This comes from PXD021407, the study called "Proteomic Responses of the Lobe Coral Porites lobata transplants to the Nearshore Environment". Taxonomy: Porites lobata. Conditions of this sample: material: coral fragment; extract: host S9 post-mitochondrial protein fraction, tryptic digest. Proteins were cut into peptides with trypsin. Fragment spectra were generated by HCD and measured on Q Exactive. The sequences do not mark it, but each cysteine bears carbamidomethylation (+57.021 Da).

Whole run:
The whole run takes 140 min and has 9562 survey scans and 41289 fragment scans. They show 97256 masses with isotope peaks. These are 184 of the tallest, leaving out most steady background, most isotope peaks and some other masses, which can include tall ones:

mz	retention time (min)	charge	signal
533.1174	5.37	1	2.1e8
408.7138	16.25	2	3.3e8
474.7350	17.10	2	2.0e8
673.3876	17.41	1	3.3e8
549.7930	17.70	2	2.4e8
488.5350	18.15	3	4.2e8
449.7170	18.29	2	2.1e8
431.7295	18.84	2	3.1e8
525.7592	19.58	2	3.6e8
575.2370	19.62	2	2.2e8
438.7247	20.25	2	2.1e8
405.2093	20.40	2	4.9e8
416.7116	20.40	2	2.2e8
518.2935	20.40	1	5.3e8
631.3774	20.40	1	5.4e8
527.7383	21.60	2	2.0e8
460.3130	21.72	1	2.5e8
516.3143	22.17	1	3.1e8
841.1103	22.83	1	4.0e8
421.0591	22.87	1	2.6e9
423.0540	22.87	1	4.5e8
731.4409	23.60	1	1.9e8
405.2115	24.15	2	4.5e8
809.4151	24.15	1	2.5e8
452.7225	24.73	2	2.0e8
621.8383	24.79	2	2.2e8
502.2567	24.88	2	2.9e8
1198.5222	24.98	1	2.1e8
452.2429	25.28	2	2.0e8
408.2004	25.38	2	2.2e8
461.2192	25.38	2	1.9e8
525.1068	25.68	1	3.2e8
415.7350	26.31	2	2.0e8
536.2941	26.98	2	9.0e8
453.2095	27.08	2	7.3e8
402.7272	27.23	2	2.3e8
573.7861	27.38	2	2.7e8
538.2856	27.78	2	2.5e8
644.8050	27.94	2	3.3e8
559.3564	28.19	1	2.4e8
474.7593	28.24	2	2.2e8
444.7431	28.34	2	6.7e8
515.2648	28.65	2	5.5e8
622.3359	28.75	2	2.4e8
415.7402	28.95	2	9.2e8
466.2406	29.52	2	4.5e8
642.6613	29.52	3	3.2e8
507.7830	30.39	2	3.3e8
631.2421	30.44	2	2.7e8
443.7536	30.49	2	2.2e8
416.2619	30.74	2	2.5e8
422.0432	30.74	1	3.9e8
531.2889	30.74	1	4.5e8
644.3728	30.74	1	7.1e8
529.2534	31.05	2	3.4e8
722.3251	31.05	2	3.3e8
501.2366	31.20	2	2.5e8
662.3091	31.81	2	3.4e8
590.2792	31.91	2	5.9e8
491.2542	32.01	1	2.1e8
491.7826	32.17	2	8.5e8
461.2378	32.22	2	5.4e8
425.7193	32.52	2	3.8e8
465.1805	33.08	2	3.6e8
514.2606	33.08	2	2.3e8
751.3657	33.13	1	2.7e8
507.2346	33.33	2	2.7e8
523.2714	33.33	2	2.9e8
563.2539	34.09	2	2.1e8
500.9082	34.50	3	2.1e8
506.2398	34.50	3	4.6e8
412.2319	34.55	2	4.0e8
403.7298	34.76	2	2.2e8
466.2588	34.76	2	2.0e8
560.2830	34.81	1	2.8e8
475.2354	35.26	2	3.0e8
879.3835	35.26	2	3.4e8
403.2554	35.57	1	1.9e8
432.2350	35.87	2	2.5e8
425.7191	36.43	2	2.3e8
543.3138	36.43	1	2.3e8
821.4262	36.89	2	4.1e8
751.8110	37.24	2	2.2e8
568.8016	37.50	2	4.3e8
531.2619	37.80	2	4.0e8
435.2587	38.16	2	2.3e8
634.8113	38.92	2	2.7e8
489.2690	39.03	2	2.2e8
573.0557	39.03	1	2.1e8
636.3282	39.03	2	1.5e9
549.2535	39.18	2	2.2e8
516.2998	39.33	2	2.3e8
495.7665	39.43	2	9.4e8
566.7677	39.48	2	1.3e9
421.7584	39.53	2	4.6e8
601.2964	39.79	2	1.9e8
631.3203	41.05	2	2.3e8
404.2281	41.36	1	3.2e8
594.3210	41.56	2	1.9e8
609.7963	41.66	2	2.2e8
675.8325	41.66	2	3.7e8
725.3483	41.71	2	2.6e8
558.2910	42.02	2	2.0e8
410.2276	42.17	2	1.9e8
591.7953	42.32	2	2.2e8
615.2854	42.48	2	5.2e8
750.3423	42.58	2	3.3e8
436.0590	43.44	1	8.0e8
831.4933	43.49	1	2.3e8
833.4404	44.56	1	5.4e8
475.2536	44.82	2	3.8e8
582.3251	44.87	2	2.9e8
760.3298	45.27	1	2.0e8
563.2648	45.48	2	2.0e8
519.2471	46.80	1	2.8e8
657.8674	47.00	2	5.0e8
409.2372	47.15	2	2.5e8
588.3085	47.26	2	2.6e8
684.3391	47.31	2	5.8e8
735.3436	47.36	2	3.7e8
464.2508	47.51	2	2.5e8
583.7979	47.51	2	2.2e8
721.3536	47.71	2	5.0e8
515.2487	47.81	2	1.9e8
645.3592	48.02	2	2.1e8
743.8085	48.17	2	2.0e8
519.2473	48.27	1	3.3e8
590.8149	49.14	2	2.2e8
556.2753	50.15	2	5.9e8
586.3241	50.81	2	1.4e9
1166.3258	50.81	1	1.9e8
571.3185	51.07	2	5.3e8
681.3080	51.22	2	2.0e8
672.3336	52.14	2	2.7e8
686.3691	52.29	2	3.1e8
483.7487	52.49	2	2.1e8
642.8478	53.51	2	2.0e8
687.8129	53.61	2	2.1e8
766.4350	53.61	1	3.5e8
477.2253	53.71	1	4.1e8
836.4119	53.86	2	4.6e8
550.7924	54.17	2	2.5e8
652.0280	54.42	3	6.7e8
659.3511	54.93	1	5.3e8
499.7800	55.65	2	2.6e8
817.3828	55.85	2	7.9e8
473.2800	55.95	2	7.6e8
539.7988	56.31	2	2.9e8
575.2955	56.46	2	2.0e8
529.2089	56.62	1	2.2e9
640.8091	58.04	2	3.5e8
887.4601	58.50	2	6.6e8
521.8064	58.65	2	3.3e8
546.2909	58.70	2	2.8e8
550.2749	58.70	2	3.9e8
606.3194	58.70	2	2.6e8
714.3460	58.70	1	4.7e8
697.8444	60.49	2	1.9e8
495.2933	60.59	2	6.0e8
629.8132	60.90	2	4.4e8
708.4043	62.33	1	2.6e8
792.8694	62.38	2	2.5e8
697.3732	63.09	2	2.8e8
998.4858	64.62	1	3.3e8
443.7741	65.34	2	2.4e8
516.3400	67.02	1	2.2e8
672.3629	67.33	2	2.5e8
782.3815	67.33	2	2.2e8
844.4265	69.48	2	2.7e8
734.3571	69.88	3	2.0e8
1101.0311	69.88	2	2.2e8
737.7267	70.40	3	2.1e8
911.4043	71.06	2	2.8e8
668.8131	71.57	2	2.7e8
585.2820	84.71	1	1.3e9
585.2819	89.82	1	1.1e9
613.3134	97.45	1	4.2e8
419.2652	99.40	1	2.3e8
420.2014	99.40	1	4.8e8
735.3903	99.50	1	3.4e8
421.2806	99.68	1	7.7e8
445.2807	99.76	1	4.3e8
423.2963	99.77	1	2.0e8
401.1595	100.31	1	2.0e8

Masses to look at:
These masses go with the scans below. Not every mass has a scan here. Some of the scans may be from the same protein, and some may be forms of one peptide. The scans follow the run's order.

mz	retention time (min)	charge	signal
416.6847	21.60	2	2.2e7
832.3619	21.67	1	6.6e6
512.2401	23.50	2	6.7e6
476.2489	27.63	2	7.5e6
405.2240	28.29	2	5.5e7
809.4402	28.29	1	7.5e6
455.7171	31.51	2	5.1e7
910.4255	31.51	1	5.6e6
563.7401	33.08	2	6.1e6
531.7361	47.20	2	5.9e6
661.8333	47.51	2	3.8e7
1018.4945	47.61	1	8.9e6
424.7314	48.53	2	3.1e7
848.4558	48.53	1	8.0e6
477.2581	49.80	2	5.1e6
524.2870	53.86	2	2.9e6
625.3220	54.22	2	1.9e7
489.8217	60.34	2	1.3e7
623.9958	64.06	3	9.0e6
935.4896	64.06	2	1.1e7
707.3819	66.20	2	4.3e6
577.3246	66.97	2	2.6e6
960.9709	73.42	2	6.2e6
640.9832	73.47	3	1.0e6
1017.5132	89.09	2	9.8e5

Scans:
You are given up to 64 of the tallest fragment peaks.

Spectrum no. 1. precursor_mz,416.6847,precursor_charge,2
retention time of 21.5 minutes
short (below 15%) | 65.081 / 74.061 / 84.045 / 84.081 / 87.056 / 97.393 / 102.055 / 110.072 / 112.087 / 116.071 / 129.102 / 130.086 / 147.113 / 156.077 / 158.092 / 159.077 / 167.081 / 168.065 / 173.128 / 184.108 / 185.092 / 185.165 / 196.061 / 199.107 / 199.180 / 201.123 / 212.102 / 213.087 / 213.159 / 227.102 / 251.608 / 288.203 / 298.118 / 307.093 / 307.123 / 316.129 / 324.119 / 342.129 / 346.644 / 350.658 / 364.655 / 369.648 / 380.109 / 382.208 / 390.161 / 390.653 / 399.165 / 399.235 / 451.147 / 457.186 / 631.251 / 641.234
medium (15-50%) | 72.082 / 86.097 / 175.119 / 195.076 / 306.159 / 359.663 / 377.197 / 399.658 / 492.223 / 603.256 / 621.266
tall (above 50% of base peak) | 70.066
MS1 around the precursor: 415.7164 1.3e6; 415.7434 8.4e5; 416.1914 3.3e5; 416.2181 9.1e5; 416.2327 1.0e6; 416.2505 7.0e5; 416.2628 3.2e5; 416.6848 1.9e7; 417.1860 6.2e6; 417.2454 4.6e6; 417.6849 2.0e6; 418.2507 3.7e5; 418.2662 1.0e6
Ions assigned:
y1 +R 175.119
y2 +M 306.159
y3 +A 377.197
y4 +D 492.223
y5 +E 621.266
y6²⁺ +P 359.663
b2 +NP 212.102
y1-NH3 158.092
y5-H2O 603.256
y6-H2O²⁺ 350.658
b2-NH3 195.076
b3-NH3 324.119
a1 87.056
a2 184.108
internal PE-CO 199.107
internal PE 227.102
internal PED 342.129
imm. P 70.066
imm. E-H2O 84.045
imm. E 102.055
imm. R-NH3 112.087
Match: NPEDAMR
Probability correct: 0.98
From: Opine dehydrogenase domain-containing protein (PLOB_00047653, A0ABN8PTI7)

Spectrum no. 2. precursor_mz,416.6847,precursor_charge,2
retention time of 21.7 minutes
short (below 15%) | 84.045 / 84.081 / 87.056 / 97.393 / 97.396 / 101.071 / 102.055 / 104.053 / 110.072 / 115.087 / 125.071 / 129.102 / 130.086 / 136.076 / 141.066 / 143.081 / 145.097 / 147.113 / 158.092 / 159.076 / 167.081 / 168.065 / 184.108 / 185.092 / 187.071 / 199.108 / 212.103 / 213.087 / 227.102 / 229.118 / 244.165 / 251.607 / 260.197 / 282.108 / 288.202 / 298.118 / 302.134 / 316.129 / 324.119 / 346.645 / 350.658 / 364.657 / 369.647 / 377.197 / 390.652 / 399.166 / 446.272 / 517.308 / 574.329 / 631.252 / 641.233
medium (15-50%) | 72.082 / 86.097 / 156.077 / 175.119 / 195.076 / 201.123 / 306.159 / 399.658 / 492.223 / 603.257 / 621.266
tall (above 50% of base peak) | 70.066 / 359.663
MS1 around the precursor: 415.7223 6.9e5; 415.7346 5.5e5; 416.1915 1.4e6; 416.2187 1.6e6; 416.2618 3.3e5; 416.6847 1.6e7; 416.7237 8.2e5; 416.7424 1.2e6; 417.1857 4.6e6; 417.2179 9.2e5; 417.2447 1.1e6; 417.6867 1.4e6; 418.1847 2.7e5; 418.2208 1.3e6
The same precursor as scan 1 and at about the same time. Shared peaks include scan 1's b2, y1, y2, y3, y4, y5 and y6²⁺.
Ions assigned:
y1 +R 175.119
y2 +M 306.159
y3 +A 377.197
y4 +D 492.223
y5 +E 621.266
y6²⁺ +P 359.663
b2 +NP 212.103
y1-NH3 158.092
y5-H2O 603.257
y5-H2O²⁺ 302.134
y6-H2O²⁺ 350.658
b2-NH3 195.076
b3-NH3 324.119
a1 87.056
a2 184.108
internal DA-CO 159.076
internal DA 187.071
internal PE-CO 199.108
internal PE 227.102
imm. P 70.066
imm. E-H2O 84.045
imm. E 102.055
imm. M 104.053
Match: NPEDAMR
Probability correct: 0.98
From: Opine dehydrogenase domain-containing protein (PLOB_00047653, A0ABN8PTI7)

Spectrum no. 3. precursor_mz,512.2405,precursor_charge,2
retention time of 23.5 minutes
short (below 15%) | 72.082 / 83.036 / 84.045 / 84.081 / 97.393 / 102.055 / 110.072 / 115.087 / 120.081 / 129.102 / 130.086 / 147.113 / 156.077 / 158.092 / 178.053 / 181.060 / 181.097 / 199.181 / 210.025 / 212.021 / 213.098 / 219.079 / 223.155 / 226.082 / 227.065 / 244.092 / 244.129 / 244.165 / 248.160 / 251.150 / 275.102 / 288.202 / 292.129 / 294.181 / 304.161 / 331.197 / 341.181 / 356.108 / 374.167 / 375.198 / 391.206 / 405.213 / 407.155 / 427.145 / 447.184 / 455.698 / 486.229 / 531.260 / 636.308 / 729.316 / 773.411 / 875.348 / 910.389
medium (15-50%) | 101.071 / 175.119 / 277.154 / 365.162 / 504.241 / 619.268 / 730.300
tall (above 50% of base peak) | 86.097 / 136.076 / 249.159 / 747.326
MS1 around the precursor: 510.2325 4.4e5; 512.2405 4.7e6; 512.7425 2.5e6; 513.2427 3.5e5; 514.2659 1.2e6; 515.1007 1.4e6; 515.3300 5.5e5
Ions assigned:
y1 +R 175.119
y2 +E 304.161
y3 +A 375.198
y4 +E 504.241
y5 +D 619.268
y6 +Q 747.326
y6²⁺ 374.167
y7 +Y 910.389
y7²⁺ 455.698
b2 +LY 277.154
b3 +Q 405.213
y1-NH3 158.092
y4-H2O 486.229
y6-H2O 729.316
y6-NH3 730.300
y6-H2O²⁺ 365.162
y7-NH3²⁺ 447.184
a2 249.159
internal QD 244.092
internal YQ 292.129
internal YQD 407.155
imm. E-H2O 84.045
imm. L/I 86.097
imm. Q 101.071
imm. E 102.055
imm. Y 136.076
Match: LYQDEAER
Probability correct: 0.99
From: Opine dehydrogenase domain-containing protein (PLOB_00047653, A0ABN8PTI7)

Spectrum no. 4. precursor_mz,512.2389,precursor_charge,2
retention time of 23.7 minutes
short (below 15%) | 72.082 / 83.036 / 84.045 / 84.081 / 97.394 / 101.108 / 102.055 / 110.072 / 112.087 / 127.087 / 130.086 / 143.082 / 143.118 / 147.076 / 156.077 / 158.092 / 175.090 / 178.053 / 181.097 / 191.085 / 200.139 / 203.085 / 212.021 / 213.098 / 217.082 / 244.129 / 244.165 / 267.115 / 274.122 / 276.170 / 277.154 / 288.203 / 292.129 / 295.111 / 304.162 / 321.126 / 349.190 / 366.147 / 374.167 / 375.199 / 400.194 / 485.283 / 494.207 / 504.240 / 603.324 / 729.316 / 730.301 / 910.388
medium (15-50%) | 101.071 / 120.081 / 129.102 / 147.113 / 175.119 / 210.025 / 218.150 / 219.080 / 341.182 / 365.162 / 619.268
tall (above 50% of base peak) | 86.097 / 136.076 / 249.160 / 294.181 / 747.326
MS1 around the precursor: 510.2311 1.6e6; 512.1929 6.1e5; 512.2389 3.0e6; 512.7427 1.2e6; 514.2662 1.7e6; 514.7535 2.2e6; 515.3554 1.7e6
The same precursor as scan 3 and at about the same time. The peaks in common include that scan's y1, y2, y3, y4, y5, y6, y6²⁺ and y7.
Ions assigned:
y1 +R 175.119
y2 +E 304.162
y3 +A 375.199
y4 +E 504.240
y5 +D 619.268
y6 +Q 747.326
y6²⁺ 374.167
y7 +Y 910.388
b2 +LY 277.154
y1-NH3 158.092
y6-H2O 729.316
y6-NH3 730.301
y6-H2O²⁺ 365.162
a2 249.160
internal YQ 292.129
imm. E-H2O 84.045
imm. L/I 86.097
imm. Q 101.071
imm. E 102.055
imm. R-NH3 112.087
imm. Y 136.076
Match: LYQDEAER
Probability correct: 0.99
From: Opine dehydrogenase domain-containing protein (PLOB_00047653, A0ABN8PTI7)

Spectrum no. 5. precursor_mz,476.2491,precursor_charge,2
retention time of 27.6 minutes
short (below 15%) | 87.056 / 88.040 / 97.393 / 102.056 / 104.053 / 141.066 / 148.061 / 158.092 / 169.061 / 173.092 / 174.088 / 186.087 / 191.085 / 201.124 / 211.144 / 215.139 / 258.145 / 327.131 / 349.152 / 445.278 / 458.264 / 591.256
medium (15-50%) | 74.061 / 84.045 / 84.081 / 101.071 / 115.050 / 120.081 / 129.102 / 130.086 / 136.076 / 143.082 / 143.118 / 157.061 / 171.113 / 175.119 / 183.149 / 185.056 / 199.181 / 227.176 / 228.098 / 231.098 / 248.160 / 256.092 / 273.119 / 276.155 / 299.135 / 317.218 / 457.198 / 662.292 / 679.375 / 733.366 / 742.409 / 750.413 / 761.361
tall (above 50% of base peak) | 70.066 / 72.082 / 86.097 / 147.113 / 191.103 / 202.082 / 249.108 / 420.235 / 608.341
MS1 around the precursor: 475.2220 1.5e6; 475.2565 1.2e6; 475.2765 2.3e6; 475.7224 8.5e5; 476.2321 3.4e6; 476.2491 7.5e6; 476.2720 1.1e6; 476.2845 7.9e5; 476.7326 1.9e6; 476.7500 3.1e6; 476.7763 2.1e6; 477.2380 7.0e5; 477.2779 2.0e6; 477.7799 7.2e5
Ions assigned:
y1 +K 147.113
y3 +GL 317.218
y4 +Q 445.278
y5 +Y 608.341
y6 +A 679.375
y7 +A 750.413
b2 +SN 202.082
b3 +A 273.119
y1-H2O 129.102
y1-NH3 130.086
b2-NH3 185.056
b3-NH3 256.092
b4-NH3 327.131
a2 174.088
internal YQG 349.152
imm. Q-NH3 84.045
imm. K-NH3 84.081
imm. L/I 86.097
imm. N 87.056
imm. Q 101.071
imm. Y 136.076
Match: SNAAYQGLK
Probability correct: 0.99
From: a variant or close relative of Opine dehydrogenase domain-containing protein (PLOB_00047653, A0ABN8PTI7)

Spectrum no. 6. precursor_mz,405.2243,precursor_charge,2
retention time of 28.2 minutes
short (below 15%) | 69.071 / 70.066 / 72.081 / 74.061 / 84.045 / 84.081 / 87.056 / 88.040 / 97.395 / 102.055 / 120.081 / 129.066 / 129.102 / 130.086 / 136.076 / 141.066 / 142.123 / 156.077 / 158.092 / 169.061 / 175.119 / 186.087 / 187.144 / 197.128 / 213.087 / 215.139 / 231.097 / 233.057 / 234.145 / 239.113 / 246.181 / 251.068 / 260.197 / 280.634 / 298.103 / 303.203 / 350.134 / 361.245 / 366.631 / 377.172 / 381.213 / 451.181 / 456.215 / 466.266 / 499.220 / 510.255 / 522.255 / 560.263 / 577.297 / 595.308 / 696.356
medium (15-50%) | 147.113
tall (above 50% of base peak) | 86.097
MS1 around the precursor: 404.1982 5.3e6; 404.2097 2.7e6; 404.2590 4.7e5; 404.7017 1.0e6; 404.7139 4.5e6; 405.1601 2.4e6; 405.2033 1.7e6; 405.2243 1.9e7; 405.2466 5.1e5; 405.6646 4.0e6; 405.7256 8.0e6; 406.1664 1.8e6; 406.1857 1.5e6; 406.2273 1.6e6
Ions assigned:
y1 +K 147.113
y2 +V 246.181
y3 +G 303.203
y4 +Y 466.266
y5 +E 595.308
y6 +T 696.356
b2 +IT 215.139
y1-H2O 129.102
y1-NH3 130.086
y5-H2O 577.297
b2-H2O 197.128
a2 187.144
internal TE-H2O 213.087
internal TE 231.097
internal EYG 350.134
internal TEYG 451.181
imm. V 72.081
imm. T 74.061
imm. E-H2O 84.045
imm. K-NH3 84.081
imm. L/I 86.097
imm. E 102.055
imm. Y 136.076
Match: ITEYGVK
Probability correct: 0.95
From: Opine dehydrogenase domain-containing protein (PLOB_00047653, A0ABN8PTI7)

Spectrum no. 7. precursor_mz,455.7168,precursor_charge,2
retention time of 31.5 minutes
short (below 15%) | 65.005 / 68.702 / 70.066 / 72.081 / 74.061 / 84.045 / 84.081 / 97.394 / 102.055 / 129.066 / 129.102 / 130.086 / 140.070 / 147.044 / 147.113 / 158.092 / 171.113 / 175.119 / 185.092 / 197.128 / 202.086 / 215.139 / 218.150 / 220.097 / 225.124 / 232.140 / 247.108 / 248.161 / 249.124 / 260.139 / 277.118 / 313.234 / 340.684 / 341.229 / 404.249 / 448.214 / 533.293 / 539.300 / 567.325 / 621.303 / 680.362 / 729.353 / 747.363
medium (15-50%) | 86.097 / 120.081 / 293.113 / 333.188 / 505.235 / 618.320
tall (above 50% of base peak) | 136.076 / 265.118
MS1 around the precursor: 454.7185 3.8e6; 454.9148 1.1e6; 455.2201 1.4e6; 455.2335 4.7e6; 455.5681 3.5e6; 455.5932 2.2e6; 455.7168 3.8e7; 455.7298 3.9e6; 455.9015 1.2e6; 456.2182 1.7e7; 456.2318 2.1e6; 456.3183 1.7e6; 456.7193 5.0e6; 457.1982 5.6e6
Ions assigned:
y1 +R 175.119
y2 +G 232.140
y3 +T 333.188
y4 +D 448.214
y5 +G 505.235
y6 +L 618.320
y7 +E 747.363
b2 +YE 293.113
y1-NH3 158.092
y7-H2O 729.353
a2 265.118
internal LG 171.113
imm. T 74.061
imm. E-H2O 84.045
imm. L/I 86.097
imm. E 102.055
imm. Y 136.076
Match: YELGDTGR
Probability correct: 0.99
From: Opine dehydrogenase domain-containing protein (PLOB_00047653, A0ABN8PTI7)

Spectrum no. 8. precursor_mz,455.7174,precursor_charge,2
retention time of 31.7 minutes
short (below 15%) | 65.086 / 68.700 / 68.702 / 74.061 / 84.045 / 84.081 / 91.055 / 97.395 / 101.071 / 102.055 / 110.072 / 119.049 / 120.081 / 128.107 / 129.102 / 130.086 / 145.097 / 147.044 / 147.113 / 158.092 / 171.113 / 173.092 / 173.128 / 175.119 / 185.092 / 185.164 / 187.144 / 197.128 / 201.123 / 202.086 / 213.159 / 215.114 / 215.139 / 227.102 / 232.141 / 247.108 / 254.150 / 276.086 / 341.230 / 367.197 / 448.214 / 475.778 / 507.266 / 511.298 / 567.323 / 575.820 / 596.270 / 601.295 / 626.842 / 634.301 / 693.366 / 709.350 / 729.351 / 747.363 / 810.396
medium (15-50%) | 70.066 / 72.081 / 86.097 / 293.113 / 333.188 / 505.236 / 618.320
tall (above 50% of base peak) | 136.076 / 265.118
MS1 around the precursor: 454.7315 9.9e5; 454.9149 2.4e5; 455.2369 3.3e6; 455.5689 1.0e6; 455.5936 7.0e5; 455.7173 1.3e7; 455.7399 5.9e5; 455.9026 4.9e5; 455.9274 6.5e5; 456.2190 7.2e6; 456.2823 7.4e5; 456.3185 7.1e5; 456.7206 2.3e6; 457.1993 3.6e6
Same precursor as scan 7 and at about the same time. The peaks in common include that scan's b2, y1, y2, y3, y4, y5, y6 and y7.
Ions assigned:
y1 +R 175.119
y2 +G 232.141
y3 +T 333.188
y4 +D 448.214
y5 +G 505.236
y6 +L 618.320
y7 +E 747.363
b2 +YE 293.113
y1-NH3 158.092
y2-NH3 215.114
y6-NH3 601.295
y7-H2O 729.351
a2 265.118
internal LG 171.113
imm. T 74.061
imm. E-H2O 84.045
imm. L/I 86.097
imm. E 102.055
imm. Y 136.076
Match: YELGDTGR
Probability correct: 0.99
From: Opine dehydrogenase domain-containing protein (PLOB_00047653, A0ABN8PTI7)

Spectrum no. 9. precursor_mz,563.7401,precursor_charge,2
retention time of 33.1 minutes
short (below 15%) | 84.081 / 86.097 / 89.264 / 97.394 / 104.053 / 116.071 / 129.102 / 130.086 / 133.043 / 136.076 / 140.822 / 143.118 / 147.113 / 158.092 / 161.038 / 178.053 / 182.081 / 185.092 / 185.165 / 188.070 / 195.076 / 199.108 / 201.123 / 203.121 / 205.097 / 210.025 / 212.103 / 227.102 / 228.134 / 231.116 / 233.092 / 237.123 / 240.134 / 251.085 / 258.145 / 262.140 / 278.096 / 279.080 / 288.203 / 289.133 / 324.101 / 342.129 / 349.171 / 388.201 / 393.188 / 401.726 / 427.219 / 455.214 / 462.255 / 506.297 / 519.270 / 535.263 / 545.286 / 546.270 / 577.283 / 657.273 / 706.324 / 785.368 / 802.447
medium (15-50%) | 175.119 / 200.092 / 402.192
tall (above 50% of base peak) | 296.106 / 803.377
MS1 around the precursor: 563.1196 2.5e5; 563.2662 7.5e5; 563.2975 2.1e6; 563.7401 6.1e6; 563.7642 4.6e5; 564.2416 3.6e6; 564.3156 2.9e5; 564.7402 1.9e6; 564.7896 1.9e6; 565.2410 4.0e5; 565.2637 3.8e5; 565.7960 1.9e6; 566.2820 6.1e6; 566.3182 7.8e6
Ions assigned:
y1 +K 147.113
y2 +D 262.140
y3 +S 349.171
y4 +I 462.255
y5 +D 577.283
y6 +E 706.324
y7 +P 803.377
y7²⁺ 402.192
b2 +CY 324.101
y1-H2O 129.102
y1-NH3 130.086
y7-H2O 785.368
y7-H2O²⁺ 393.188
a1 133.043
a2 296.106
internal PE-CO 199.108
internal IS 201.123
internal PE 227.102
internal PED 342.129
internal PEDI 455.214
internal PEDISD 657.273
imm. K-NH3 84.081
imm. L/I 86.097
imm. Y 136.076
Match: CYPEDISDK
Probability correct: 0.99
From: Opine dehydrogenase domain-containing protein (PLOB_00047653, A0ABN8PTI7)

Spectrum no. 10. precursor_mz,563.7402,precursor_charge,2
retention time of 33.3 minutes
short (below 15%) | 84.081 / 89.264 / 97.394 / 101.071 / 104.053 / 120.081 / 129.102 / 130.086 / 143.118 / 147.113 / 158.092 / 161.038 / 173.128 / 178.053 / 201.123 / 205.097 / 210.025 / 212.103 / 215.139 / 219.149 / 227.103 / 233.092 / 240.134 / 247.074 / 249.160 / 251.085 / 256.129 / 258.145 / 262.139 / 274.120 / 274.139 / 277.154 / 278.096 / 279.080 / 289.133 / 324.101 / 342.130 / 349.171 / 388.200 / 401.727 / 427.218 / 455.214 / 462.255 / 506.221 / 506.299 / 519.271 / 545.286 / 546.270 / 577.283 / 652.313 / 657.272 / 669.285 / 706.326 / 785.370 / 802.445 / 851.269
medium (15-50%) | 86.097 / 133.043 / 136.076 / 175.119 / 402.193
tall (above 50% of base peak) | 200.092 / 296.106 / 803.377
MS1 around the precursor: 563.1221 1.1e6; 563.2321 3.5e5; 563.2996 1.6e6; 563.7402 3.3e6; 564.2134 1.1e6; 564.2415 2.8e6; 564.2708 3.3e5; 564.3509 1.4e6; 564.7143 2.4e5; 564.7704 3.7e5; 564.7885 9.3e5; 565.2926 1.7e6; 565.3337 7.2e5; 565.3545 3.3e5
The same precursor as scan 9 and at about the same time. Recurring here: scan 9's y1, y2, y3, y4, y5, y6, y7 and y7²⁺.
Ions assigned:
y1 +K 147.113
y2 +D 262.139
y3 +S 349.171
y4 +I 462.255
y5 +D 577.283
y6 +E 706.326
y7 +P 803.377
y7²⁺ 402.193
b2 +CY 324.101
y1-H2O 129.102
y1-NH3 130.086
y7-H2O 785.370
a1 133.043
a2 296.106
internal IS-CO 173.128
internal IS 201.123
internal PE 227.103
internal PED 342.130
internal PEDI 455.214
internal PEDISD 657.272
imm. K-NH3 84.081
imm. L/I 86.097
imm. Y 136.076
Match: CYPEDISDK
Probability correct: 0.99
From: Opine dehydrogenase domain-containing protein (PLOB_00047653, A0ABN8PTI7)

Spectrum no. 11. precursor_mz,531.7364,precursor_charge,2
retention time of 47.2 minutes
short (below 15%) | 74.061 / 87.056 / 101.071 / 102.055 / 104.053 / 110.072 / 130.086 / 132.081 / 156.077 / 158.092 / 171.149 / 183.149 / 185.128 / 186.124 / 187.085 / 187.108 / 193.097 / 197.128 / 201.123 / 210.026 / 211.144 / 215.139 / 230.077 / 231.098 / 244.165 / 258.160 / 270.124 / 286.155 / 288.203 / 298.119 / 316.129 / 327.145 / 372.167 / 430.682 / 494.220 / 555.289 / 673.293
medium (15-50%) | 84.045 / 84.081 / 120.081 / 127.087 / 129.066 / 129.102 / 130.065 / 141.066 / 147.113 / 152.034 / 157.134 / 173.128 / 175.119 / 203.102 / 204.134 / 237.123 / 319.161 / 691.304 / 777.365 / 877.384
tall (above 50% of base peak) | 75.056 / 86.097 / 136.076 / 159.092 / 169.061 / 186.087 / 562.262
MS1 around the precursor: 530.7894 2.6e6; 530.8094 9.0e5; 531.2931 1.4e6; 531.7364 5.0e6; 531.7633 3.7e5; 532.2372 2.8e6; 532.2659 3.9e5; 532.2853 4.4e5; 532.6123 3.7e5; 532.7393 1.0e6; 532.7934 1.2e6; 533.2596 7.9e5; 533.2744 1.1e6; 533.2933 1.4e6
Ions assigned:
y1 +K 147.113
y2 +G 204.134
y3 +D 319.161
y5 +GW 562.262
y6 +E 691.304
y7 +W 877.384
b2 +GQ 186.087
b3 +W 372.167
y1-H2O 129.102
y1-NH3 130.086
y2-H2O 186.124
y2-NH3 187.108
y6-H2O 673.293
y7-NH3²⁺ 430.682
y8-H2O²⁺ 494.220
b2-NH3 169.061
a2 158.092
imm. E-H2O 84.045
imm. K-NH3 84.081
imm. Q 101.071
imm. E 102.055
imm. W 159.092
Match: GQWEGWDGK
Probability correct: 0.99
From: Opine dehydrogenase domain-containing protein (PLOB_00047653, A0ABN8PTI7)

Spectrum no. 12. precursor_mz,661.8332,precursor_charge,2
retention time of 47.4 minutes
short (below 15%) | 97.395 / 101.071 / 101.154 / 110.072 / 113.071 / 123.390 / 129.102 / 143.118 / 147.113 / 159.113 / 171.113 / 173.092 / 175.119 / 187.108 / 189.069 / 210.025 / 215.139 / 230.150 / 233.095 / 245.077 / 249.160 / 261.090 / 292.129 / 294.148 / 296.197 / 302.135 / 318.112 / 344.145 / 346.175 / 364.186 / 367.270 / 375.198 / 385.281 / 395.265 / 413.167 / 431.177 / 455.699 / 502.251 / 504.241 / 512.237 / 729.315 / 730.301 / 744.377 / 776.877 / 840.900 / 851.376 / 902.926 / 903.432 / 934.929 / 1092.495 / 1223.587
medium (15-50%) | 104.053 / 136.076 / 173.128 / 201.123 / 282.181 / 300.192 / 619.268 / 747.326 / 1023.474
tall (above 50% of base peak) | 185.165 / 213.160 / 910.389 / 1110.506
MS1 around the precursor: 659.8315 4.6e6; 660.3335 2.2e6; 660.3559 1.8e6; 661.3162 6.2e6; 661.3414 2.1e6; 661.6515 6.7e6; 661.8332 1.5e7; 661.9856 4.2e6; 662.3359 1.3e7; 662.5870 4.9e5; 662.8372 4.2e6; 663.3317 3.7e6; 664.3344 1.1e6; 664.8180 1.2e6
Against scan 3, the neutral mass is about 299.19 Da heavier. Recurring here: scan 3's y1, y3, y4, y5, y6, y7 and y7²⁺.
Ions assigned:
y1 +R 175.119
y3 +AE 375.198
y4 +E 504.241
y5 +D 619.268
y6 +Q 747.326
y7 +Y 910.389
y7²⁺ 455.699
y8 +L 1023.474
y8²⁺ 512.237
y9 +S 1110.506
y10 +L 1223.587
b2 +VL 213.160
b3 +S 300.192
y6-H2O 729.315
y6-NH3 730.301
y9-H2O 1092.495
b3-H2O 282.181
b4-H2O 395.265
a2 185.165
internal LS-CO 173.128
internal LS 201.123
internal DE 245.077
internal YQ 292.129
internal SLY-H2O 346.175
internal SLY 364.186
imm. Q 101.071
imm. Y 136.076
Match: VLSLYQDEAER
Probability correct: 0.99
From: Opine dehydrogenase domain-containing protein (PLOB_00047653, A0ABN8PTI7)

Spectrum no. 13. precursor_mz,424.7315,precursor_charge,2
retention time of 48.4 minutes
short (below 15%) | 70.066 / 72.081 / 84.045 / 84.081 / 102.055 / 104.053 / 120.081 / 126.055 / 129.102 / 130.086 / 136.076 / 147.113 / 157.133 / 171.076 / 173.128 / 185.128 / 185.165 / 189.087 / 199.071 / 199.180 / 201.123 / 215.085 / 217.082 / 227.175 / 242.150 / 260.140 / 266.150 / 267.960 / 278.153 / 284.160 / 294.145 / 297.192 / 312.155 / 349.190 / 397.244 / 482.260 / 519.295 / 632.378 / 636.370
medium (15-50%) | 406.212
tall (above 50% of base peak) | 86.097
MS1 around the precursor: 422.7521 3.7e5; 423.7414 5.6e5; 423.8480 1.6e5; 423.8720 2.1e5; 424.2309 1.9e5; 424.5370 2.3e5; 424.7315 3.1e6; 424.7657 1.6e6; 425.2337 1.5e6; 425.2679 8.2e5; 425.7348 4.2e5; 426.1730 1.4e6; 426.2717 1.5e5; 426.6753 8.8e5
Ions assigned:
y1 +K 147.113
y2 +M 278.153
y3 +A 349.190
y4 +G 406.212
y5 +L 519.295
y6 +L 632.378
b2 +ES 217.082
y1-H2O 129.102
y1-NH3 130.086
y2-H2O 260.140
b2-H2O 199.071
b3-H2O 312.155
b5-H2O 482.260
a1 102.055
a2 189.087
internal SL-CO 173.128
internal LL-CO 199.180
internal SL 201.123
internal LL 227.175
internal LGA 242.150
imm. E-H2O 84.045
imm. K-NH3 84.081
imm. L/I 86.097
imm. M 104.053
Match: ESLLGAMK
Probability correct: 0.99
From: Opine dehydrogenase domain-containing protein (PLOB_00047653, A0ABN8PTI7)

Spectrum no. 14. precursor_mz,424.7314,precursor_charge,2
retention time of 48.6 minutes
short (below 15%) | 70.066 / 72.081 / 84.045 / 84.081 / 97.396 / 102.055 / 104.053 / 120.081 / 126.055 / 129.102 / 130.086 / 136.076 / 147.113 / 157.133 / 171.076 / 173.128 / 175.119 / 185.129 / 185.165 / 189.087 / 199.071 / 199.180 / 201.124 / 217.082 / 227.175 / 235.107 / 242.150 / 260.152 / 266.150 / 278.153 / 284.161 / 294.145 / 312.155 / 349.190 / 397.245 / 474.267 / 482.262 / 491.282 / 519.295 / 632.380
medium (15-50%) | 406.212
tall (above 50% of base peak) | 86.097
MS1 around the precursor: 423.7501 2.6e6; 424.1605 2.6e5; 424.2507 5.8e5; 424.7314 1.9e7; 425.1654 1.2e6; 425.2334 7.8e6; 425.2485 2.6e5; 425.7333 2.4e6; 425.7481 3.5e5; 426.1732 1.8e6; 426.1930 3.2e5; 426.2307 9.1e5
Same precursor as scan 13 and at about the same time. The peaks in common include that scan's b2, y1, y2, y3, y4, y5 and y6.
Ions assigned:
y1 +K 147.113
y2 +M 278.153
y3 +A 349.190
y4 +G 406.212
y5 +L 519.295
y5²⁺ 260.152
y6 +L 632.380
b2 +ES 217.082
y1-H2O 129.102
y1-NH3 130.086
b2-H2O 199.071
b3-H2O 312.155
b5-H2O 482.262
a1 102.055
a2 189.087
internal SL-CO 173.128
internal LL-CO 199.180
internal SL 201.124
internal LL 227.175
internal LGA 242.150
imm. E-H2O 84.045
imm. K-NH3 84.081
imm. L/I 86.097
imm. M 104.053
Match: ESLLGAMK
Probability correct: 0.99
From: Opine dehydrogenase domain-containing protein (PLOB_00047653, A0ABN8PTI7)

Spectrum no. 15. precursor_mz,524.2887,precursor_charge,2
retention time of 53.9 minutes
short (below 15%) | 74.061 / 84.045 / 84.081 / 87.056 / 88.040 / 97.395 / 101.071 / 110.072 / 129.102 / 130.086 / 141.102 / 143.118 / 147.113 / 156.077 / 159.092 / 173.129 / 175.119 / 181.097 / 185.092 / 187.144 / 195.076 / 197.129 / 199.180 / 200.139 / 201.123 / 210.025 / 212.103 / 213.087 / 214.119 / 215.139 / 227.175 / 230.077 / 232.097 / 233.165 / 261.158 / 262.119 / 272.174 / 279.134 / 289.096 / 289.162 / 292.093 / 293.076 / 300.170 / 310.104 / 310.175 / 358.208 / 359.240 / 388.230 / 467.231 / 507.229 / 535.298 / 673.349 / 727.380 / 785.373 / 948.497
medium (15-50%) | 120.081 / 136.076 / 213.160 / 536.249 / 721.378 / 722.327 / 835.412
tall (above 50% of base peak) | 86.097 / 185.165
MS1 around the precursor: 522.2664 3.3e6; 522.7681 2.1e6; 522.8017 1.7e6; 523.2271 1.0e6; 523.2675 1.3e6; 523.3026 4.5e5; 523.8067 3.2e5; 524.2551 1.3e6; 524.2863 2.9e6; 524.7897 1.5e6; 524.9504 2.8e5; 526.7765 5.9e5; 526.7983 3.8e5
Ions assigned:
y1 +K 147.113
y4 +CQT 536.249
y5 +W 722.327
y6 +L 835.412
y7 +L 948.497
b2 +VL 213.160
y1-H2O 129.102
y1-NH3 130.086
y3-H2O 358.208
a2 185.165
internal LL-CO 199.180
internal LL 227.175
internal LW-CO 272.174
internal CQ 289.096
internal LW 300.170
imm. T 74.061
imm. Q-NH3 84.045
imm. K-NH3 84.081
imm. L/I 86.097
imm. Q 101.071
imm. W 159.092
Match: VLLWCQTK
Probability correct: 0.99
From: a variant or close relative of Opine dehydrogenase domain-containing protein (PLOB_00047653, A0ABN8PTI7)

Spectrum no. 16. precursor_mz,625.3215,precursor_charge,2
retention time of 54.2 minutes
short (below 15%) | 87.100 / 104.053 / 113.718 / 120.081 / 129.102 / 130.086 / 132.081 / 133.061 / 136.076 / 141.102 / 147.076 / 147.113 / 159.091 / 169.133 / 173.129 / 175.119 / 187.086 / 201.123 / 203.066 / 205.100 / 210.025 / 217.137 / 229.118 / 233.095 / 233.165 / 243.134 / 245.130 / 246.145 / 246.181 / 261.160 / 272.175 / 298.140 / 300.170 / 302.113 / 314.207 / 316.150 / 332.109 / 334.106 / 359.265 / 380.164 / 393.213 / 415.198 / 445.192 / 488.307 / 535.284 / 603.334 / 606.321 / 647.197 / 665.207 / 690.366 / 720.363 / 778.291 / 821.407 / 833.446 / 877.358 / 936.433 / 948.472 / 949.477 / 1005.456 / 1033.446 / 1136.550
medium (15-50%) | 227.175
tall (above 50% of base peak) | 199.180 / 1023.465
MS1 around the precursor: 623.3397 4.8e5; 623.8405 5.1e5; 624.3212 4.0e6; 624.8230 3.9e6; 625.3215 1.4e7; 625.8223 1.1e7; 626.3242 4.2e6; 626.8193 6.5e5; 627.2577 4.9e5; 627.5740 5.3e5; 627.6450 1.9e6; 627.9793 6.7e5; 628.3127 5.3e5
Ions assigned:
y1 +K 147.113
y2 +V 246.181
y3 +I 359.265
y4 +E 488.307
y5 +D 603.334
y6 +S 690.366
y7 +M 821.407
y8 +D 936.433
y9 +S 1023.465
y10 +L 1136.550
b2 +LL 227.175
b3 +S 314.207
y1-H2O 129.102
y1-NH3 130.086
y9-H2O 1005.456
a2 199.180
internal LS-CO 173.129
internal LS 201.123
internal SD 203.066
internal EI 243.134
internal LSD-H2O 298.140
internal LSD 316.150
internal SDE 332.109
internal SDM 334.106
internal SDEI 445.192
imm. M 104.053
Match: LLSDMSDEIVK
Probability correct: 0.99
From: Opine dehydrogenase domain-containing protein (PLOB_00047653, A0ABN8PTI7)

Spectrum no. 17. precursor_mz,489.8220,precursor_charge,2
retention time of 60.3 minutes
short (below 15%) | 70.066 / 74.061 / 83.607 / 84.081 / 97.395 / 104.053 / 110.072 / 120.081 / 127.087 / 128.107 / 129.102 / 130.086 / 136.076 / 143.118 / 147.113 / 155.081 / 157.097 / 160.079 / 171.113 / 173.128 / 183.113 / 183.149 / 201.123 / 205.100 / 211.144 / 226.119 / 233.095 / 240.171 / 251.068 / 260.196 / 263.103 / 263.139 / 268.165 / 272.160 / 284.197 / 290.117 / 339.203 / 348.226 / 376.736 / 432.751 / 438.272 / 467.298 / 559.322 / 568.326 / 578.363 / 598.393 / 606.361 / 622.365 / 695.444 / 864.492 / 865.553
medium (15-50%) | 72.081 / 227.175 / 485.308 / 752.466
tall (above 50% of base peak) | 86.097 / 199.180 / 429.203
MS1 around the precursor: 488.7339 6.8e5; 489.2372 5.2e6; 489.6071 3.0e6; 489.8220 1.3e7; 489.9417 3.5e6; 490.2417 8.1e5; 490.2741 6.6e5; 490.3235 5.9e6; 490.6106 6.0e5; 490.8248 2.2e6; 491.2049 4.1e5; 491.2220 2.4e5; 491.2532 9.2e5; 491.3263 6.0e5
Ions assigned:
y1 +K 147.113
y2 +L 260.196
y4 +PQ 485.308
y5 +L 598.393
y6 +P 695.444
y6²⁺ 348.226
y7 +G 752.466
y7²⁺ 376.736
y8 +L 865.553
b2 +LL 227.175
b3 +G 284.197
y1-H2O 129.102
y1-NH3 130.086
y4-H2O 467.298
a2 199.180
internal GP-CO 127.087
internal LG-CO 143.118
internal GP 155.081
internal LG 171.113
internal PL-CO 183.149
internal PL 211.144
internal PQ 226.119
internal LGP 268.165
internal LPQ 339.203
imm. P 70.066
imm. K-NH3 84.081
imm. L/I 86.097
Match: LLGPLPQLK
Probability correct: 0.99
From: Opine dehydrogenase domain-containing protein (PLOB_00047653, A0ABN8PTI7)

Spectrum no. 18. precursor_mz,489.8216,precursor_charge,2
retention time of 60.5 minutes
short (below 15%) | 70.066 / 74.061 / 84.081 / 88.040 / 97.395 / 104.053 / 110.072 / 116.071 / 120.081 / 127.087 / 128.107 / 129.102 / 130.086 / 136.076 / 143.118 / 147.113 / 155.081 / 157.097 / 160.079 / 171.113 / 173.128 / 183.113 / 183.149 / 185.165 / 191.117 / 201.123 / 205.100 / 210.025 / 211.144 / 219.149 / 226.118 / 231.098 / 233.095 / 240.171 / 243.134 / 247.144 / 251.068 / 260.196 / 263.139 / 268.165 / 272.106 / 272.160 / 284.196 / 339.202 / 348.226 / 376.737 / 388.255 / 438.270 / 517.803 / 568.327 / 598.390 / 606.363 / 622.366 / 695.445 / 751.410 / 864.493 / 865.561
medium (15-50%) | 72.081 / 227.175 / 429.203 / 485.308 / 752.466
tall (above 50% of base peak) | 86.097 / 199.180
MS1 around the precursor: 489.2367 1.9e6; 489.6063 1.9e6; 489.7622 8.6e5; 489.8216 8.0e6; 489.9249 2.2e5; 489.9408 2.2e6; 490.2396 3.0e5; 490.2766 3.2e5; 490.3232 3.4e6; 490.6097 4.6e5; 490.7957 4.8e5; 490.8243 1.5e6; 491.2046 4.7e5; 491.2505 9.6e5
Same precursor as scan 17 and at about the same time. The peaks in common include that scan's y1, y2, y4, y5, y6, y6²⁺, y7 and y7²⁺.
Ions assigned:
y1 +K 147.113
y2 +L 260.196
y3 +Q 388.255
y4 +P 485.308
y5 +L 598.390
y6 +P 695.445
y6²⁺ 348.226
y7 +G 752.466
y7²⁺ 376.737
b2 +LL 227.175
b3 +G 284.196
y1-H2O 129.102
y1-NH3 130.086
a2 199.180
internal GP-CO 127.087
internal LG-CO 143.118
internal GP 155.081
internal LG 171.113
internal PL-CO 183.149
internal PL 211.144
internal PQ 226.118
internal LGP 268.165
internal LPQ 339.202
imm. P 70.066
imm. K-NH3 84.081
imm. L/I 86.097
Match: LLGPLPQLK
Probability correct: 0.99
From: Opine dehydrogenase domain-containing protein (PLOB_00047653, A0ABN8PTI7)

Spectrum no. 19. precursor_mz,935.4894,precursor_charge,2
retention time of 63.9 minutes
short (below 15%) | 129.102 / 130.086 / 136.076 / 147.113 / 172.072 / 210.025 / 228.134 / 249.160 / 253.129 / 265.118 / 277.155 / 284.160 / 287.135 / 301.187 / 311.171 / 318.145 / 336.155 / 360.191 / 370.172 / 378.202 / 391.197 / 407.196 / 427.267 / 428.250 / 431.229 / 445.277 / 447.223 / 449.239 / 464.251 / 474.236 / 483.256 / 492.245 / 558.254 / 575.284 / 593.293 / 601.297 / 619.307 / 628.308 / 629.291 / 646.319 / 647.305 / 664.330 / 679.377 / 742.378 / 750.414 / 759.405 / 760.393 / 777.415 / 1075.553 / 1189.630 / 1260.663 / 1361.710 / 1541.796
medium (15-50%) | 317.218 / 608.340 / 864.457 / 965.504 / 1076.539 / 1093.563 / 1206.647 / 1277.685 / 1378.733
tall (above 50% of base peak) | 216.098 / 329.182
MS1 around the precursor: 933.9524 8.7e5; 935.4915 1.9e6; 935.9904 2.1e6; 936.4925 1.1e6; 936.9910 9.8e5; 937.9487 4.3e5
Ions assigned:
y1 +K 147.113
y3 +GL 317.218
y4 +Q 445.277
y5 +Y 608.340
y6 +A 679.377
y7 +A 750.414
y8 +N 864.457
y9 +T 965.504
y9²⁺ 483.256
y10 +Q 1093.563
y11 +I 1206.647
y12 +A 1277.685
y13 +T 1378.733
y14 +Y 1541.796
b2 +TN 216.098
b3 +L 329.182
b4 +Y 492.245
b5 +T 593.293
b6 +A 664.330
b7 +I 777.415
y1-H2O 129.102
y1-NH3 130.086
y4-H2O 427.267
y4-NH3 428.250
y10-H2O 1075.553
y10-NH3 1076.539
y11-NH3 1189.630
y12-NH3 1260.663
y13-NH3 1361.710
b3-H2O 311.171
b4-H2O 474.236
b5-H2O 575.284
b6-H2O 646.319
b6-NH3 647.305
b7-H2O 759.405
b7-NH3 760.393
a3 301.187
a4 464.251
internal NL 228.134
internal LY-CO 249.160
internal YT 265.118
internal LY 277.155
internal TNA 287.135
internal YTA-H2O 318.145
internal YTA 336.155
internal LYT-H2O 360.191
internal LYT 378.202
internal NLY 391.197
internal LYTA 449.239
imm. Y 136.076
Match: TNLYTAIQTNAAYQGLK
Probability correct: 0.99
From: Opine dehydrogenase domain-containing protein (PLOB_00047653, A0ABN8PTI7)

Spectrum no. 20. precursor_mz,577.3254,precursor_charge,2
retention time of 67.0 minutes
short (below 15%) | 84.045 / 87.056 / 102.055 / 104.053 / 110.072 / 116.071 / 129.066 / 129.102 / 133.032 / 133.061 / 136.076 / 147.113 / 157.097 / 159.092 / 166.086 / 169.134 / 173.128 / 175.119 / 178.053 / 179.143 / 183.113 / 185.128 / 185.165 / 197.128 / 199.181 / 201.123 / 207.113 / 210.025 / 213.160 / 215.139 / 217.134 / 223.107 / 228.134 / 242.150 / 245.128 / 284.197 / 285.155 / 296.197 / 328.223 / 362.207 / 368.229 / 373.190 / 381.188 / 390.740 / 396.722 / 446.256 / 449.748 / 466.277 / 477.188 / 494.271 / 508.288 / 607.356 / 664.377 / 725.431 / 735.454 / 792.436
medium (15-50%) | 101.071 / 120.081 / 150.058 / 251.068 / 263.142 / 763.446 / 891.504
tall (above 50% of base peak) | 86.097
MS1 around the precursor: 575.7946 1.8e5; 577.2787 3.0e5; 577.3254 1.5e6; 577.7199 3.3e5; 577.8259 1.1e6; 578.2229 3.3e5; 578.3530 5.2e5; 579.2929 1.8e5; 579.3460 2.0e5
Ions assigned:
y1 +M 150.058
y2 +L 263.142
b4 381.188
b5 +L 494.271
b6 +L 607.356
b7 +G 664.377
b8 +V 763.446
b9 +Q 891.504
b9²⁺ 446.256
y3-H2O 373.190
a5 466.277
a8 735.454
internal GV-CO 129.102
internal GV 157.097
internal VQ 228.134
internal QL 242.150
internal LLG 284.197
internal GVQ 285.155
imm. Q-NH3 84.045
imm. L/I 86.097
imm. Q 101.071
imm. M 104.053
imm. H 110.072
Match: VSGHLLGVQLM
Probability correct: 0.99
From: Opine dehydrogenase domain-containing protein (PLOB_00047653, A0ABN8PTI7)

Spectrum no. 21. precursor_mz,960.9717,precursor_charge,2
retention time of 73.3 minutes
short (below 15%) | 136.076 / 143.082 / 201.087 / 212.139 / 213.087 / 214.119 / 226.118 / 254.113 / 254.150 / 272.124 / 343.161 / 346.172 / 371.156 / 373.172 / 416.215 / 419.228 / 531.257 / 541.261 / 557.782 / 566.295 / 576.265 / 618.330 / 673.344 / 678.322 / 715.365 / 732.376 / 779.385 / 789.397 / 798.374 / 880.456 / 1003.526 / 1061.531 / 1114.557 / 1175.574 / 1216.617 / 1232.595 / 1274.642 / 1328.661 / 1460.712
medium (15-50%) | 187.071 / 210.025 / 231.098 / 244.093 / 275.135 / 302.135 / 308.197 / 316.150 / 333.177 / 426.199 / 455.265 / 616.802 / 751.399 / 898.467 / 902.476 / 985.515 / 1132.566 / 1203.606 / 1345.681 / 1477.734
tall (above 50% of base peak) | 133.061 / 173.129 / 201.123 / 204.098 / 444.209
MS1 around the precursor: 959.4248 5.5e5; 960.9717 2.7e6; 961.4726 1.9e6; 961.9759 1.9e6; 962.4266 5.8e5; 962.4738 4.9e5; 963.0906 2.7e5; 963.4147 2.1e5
Ions assigned:
y1 +N 133.061
y2 +A 204.098
y3 +A 275.135
y4 +A 346.172
y6 +TE 576.265
y14 1477.734
b2 +TV 201.123
b3 +D 316.150
b4 +Q 444.209
b5 +P 541.261
b7 +PL 751.399
b8 +F 898.467
b9 +Y 1061.531
b10 +N 1175.574
b11 +G 1232.595
b12 +L 1345.681
y2-NH3 187.071
y14-NH3 1460.712
b4-H2O 426.199
b8-H2O 880.456
b12-NH3 1328.661
a2 173.129
a4 416.215
internal AA 143.082
internal EA 201.087
internal TE-H2O 213.087
internal AAA 214.119
internal QP 226.118
internal TE 231.098
internal DQ 244.093
internal EAA-H2O 254.113
internal EAA 272.124
internal TEA 302.135
internal PPL 308.197
internal VDQ 343.161
internal TEAA 373.172
internal PPLF 455.265
internal PPLFY 618.330
internal PPLFYN 732.376
imm. Y 136.076
Match: TVDQPPLFYNGLTEAAAN
Probability correct: 0.99
From: Opine dehydrogenase domain-containing protein (PLOB_00047653, A0ABN8PTI7)

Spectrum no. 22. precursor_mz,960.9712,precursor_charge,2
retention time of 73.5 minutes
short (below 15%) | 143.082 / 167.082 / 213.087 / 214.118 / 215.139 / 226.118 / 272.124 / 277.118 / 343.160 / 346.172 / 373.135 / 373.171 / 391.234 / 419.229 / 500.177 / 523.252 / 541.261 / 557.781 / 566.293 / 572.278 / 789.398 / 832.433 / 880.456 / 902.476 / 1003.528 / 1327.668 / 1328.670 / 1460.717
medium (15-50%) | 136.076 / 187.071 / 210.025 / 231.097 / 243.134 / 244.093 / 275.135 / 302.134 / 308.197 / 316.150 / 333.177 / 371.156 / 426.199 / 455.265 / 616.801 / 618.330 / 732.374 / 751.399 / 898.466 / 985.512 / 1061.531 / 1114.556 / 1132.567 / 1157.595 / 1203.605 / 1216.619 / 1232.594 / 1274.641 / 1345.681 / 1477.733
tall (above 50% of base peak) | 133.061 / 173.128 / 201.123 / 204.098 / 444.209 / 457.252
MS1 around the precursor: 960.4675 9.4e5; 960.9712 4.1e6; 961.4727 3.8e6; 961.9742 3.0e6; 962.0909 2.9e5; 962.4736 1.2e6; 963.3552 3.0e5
The same precursor as scan 21 and at about the same time. Recurring here: that scan's b9, b11, b12, y1, y2, y3, y4 and y14.
Ions assigned:
y1 +N 133.061
y2 +A 204.098
y3 +A 275.135
y4 +A 346.172
y14 1477.733
b2 +TV 201.123
b3 +D 316.150
b4 +Q 444.209
b5 +P 541.261
b7 +PL 751.399
b8 +F 898.466
b9 +Y 1061.531
b11 +NG 1232.594
b12 +L 1345.681
y2-NH3 187.071
y14-NH3 1460.717
b4-H2O 426.199
b5-H2O 523.252
b8-H2O 880.456
b12-H2O 1327.668
a2 173.128
internal AA 143.082
internal TE-H2O 213.087
internal AAA 214.118
internal LT 215.139
internal QP 226.118
internal TE 231.097
internal DQ 244.093
internal EAA 272.124
internal TEA 302.134
internal PPL 308.197
internal VDQ 343.160
internal TEAA 373.171
internal PPLF 455.265
internal PPLFY 618.330
internal PPLFYN 732.374
imm. Y 136.076
b12-H2O iso1 1328.670
Match: TVDQPPLFYNGLTEAAAN
Probability correct: 0.99
From: Opine dehydrogenase domain-containing protein (PLOB_00047653, A0ABN8PTI7)

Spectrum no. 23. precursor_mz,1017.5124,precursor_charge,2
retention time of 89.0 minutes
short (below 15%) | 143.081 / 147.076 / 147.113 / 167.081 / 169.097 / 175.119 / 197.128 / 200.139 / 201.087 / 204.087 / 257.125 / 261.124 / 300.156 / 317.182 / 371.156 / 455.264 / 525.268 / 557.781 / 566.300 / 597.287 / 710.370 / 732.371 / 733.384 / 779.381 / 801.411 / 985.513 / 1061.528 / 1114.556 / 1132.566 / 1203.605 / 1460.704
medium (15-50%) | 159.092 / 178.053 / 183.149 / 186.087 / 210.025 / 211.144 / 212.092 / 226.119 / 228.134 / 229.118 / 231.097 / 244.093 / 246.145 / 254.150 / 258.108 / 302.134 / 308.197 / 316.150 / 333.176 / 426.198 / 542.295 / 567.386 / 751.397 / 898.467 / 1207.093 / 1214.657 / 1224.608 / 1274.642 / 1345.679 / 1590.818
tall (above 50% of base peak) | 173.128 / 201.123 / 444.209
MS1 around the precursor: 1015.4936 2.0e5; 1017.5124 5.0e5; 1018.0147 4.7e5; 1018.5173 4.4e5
Compared with scan 21, this peptide measures about 113.08 Da heavier. The peaks in common include scan 21's b2, b3, b4, b7, b8, b9 and b12. Shifted by that mass: that scan's y1 to 246.145 (y2 here), y2 to 317.182 (y3 here), y14 to 1590.818 (y15 here).
Ions assigned:
y2 +NL 246.145
y3 +A 317.182
y15 1590.818
b2 +TV 201.123
b3 +D 316.150
b4 +Q 444.209
b7 +PPL 751.397
b8 +F 898.467
b9 +Y 1061.528
b12 +NGL 1345.679
y2-H2O 228.134
y2-NH3 229.118
y3-NH3 300.156
b4-H2O 426.198
b7-H2O 733.384
a2 173.128
internal AAN 257.125
internal TEA 302.134
internal PPL 308.197
internal PPLF 455.264
internal PPLFYN 732.371
Match: TVDQPPLFYNGLTEAAANL
Probability correct: 0.99
From: Opine dehydrogenase domain-containing protein (PLOB_00047653, A0ABN8PTI7)

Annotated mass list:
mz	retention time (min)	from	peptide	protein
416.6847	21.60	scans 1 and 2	NPEDAMR	Opine dehydrogenase domain-containing protein (A0ABN8PTI7)
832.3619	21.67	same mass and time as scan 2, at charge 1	NPEDAMR	Opine dehydrogenase domain-containing protein (A0ABN8PTI7)
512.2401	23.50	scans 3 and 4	LYQDEAER	Opine dehydrogenase domain-containing protein (A0ABN8PTI7)
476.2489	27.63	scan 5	SNAAYQGLK	a variant or close relative of Opine dehydrogenase domain-containing protein (A0ABN8PTI7)
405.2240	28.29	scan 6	ITEYGVK	Opine dehydrogenase domain-containing protein (A0ABN8PTI7)
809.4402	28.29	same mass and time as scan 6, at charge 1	ITEYGVK	Opine dehydrogenase domain-containing protein (A0ABN8PTI7)
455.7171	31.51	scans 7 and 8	YELGDTGR	Opine dehydrogenase domain-containing protein (A0ABN8PTI7)
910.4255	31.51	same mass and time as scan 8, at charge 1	YELGDTGR	Opine dehydrogenase domain-containing protein (A0ABN8PTI7)
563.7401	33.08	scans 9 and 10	CYPEDISDK	Opine dehydrogenase domain-containing protein (A0ABN8PTI7)
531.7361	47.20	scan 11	GQWEGWDGK	Opine dehydrogenase domain-containing protein (A0ABN8PTI7)
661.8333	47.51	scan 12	VLSLYQDEAER	Opine dehydrogenase domain-containing protein (A0ABN8PTI7)
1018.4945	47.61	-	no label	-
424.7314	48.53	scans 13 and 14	ESLLGAMK	Opine dehydrogenase domain-containing protein (A0ABN8PTI7)
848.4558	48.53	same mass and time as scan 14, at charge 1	ESLLGAMK	Opine dehydrogenase domain-containing protein (A0ABN8PTI7)
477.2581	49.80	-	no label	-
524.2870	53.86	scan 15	VLLWCQTK	a variant or close relative of Opine dehydrogenase domain-containing protein (A0ABN8PTI7)
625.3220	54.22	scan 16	LLSDMSDEIVK	Opine dehydrogenase domain-containing protein (A0ABN8PTI7)
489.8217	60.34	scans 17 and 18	LLGPLPQLK	Opine dehydrogenase domain-containing protein (A0ABN8PTI7)
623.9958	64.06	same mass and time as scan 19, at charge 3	TNLYTAIQTNAAYQGLK	Opine dehydrogenase domain-containing protein (A0ABN8PTI7)
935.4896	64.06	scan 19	TNLYTAIQTNAAYQGLK	Opine dehydrogenase domain-containing protein (A0ABN8PTI7)
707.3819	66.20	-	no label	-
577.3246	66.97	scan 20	VSGHLLGVQLM	Opine dehydrogenase domain-containing protein (A0ABN8PTI7)
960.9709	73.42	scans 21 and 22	TVDQPPLFYNGLTEAAAN	Opine dehydrogenase domain-containing protein (A0ABN8PTI7)
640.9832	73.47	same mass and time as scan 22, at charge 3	TVDQPPLFYNGLTEAAAN	Opine dehydrogenase domain-containing protein (A0ABN8PTI7)
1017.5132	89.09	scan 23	TVDQPPLFYNGLTEAAANL	Opine dehydrogenase domain-containing protein (A0ABN8PTI7)

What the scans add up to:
- Scans 1, 2, 3, 4, 5, 6, 7, 8, 9, 10, 11, 12, 13, 14, 15, 16, 17, 18, 19, 20, 21, 22 and 23: 16 peptides of Opine dehydrogenase domain-containing protein (PLOB_00047653, A0ABN8PTI7) or of its close relatives.